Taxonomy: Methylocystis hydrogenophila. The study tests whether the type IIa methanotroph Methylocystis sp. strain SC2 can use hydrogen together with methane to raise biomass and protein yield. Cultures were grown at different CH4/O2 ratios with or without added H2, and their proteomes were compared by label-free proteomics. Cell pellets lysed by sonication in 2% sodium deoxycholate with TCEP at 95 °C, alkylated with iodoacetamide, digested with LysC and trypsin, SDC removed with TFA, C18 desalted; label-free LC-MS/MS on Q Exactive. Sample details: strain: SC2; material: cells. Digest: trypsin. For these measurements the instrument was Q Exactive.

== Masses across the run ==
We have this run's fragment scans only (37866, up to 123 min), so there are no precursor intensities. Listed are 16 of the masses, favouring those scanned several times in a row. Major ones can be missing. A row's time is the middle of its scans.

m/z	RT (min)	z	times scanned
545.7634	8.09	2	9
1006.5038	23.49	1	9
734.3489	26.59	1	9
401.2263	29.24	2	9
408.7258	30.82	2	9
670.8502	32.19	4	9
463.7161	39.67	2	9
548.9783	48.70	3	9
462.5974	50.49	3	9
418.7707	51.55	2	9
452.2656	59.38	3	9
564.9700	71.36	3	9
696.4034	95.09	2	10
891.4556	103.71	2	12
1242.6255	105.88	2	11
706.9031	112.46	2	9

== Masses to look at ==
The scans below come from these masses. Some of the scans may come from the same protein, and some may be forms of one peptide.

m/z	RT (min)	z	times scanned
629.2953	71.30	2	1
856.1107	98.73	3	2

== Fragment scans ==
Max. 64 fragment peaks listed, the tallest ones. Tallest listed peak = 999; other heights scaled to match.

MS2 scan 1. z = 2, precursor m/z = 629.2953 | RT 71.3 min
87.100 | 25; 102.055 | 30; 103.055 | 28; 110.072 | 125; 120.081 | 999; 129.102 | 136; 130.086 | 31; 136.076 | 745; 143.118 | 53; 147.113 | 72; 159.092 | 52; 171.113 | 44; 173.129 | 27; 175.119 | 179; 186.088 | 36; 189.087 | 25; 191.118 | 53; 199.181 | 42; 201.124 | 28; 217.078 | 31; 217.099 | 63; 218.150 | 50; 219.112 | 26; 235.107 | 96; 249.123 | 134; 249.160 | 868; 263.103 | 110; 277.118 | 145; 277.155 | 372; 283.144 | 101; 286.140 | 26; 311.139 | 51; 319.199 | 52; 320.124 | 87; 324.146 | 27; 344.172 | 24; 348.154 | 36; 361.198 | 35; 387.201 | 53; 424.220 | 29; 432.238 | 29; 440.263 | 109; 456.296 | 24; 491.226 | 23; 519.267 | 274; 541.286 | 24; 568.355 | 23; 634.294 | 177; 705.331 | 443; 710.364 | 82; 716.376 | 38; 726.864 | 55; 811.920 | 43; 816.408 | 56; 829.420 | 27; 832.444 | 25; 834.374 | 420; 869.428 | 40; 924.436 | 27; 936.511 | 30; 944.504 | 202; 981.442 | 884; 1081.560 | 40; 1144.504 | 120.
Peaks accounted for: 175.119 = y1 +R; 361.198 = y2 +W; 432.238 = y3 +A; 519.267 = y4 +S; 634.294 = y5 +D; 705.331 = y6 +A; 834.374 = y7 +E; 981.442 = y8 +F; 491.226 = y8²⁺; 1144.504 = y9 +Y; 277.155 = b2 +LY; 424.220 = b3 +F; 344.172 = y2-NH3; 249.160 = a2; 249.123 = int. FE-CO; 277.118 = int. FE; 283.144 = int. YF-CO; 311.139 = int. YF; 348.154 = int. FEA; 102.055 = E immonium; 120.081 = F immonium; 136.076 = Y immonium; 159.092 = W immonium
Peptide call: LYFEADSAWR
Probability: 0.99
Protein: TlpA family protein disulfide reductase (EHO51_13010, A0A3G8MBN3, Methylocystis rosea)
Another precursor seems to contribute: FDGLANWHPDVQSVTAK, 3+, precursor 628.98. Ions: 147.113 = y1; 218.150 = y2; 263.103 = b2; 319.199 = y3; 320.124 = b3; 944.504 = y9; 1081.560 = y10

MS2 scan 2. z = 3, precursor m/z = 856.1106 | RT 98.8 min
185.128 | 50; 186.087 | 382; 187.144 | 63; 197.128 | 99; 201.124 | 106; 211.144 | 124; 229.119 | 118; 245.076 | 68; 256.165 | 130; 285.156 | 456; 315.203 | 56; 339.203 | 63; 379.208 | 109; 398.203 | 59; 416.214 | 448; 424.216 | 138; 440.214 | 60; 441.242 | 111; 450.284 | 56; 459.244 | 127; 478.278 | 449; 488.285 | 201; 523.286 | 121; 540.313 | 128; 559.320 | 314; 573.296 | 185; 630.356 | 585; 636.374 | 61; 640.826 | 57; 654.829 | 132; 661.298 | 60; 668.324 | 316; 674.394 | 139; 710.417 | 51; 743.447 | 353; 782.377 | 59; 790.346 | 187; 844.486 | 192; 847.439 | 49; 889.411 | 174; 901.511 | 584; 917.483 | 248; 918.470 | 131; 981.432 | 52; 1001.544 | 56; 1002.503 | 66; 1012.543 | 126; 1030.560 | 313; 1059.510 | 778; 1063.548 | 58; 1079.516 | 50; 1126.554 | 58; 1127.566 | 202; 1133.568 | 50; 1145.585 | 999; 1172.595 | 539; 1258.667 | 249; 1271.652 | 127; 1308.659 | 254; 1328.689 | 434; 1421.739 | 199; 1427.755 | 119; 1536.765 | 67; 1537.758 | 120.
Peaks accounted for: 488.285 = y4; 559.320 = y5 +A; 630.356 = y6 +A; 743.447 = y7 +L; 844.486 = y8 +T; 901.511 = y9 +G; 1258.667 = y12 +LDE; 918.470 = y17²⁺; 185.128 = b2 +LA; 379.208 = b4 +HG; 478.278 = b5 +V; 674.394 = b7 +PV; 917.483 = b10 +GGE; 459.244 = b10²⁺; 1030.560 = b11 +L; 1145.585 = b12 +D; 573.296 = b12²⁺; 1308.659 = b13 +Y; 654.829 = b13²⁺; 1421.739 = b14 +L; 1536.765 = b15 +D; 1012.543 = b11-H2O; 1127.566 = b12-H2O; 450.284 = a5; 197.128 = int. VP; 201.124 = int. LD-CO; 229.119 = int. LD; 245.076 = int. DE; 256.165 = int. LAA; 440.214 = int. PVGGE; 1537.758 = b15+i
Peptide call: LAHGVPVGGELDYLDEGTLAAALER
Probability: 0.99
Protein: Recombination protein RecR (recR, A0A3G8M5E9, Methylocystis rosea)

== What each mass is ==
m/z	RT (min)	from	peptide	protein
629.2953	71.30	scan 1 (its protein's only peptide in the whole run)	LYFEADSAWR	TlpA family protein disulfide reductase (A0A3G8MBN3) (rests on one peptide)
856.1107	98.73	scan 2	LAHGVPVGGELDYLDEGTLAAALER	recR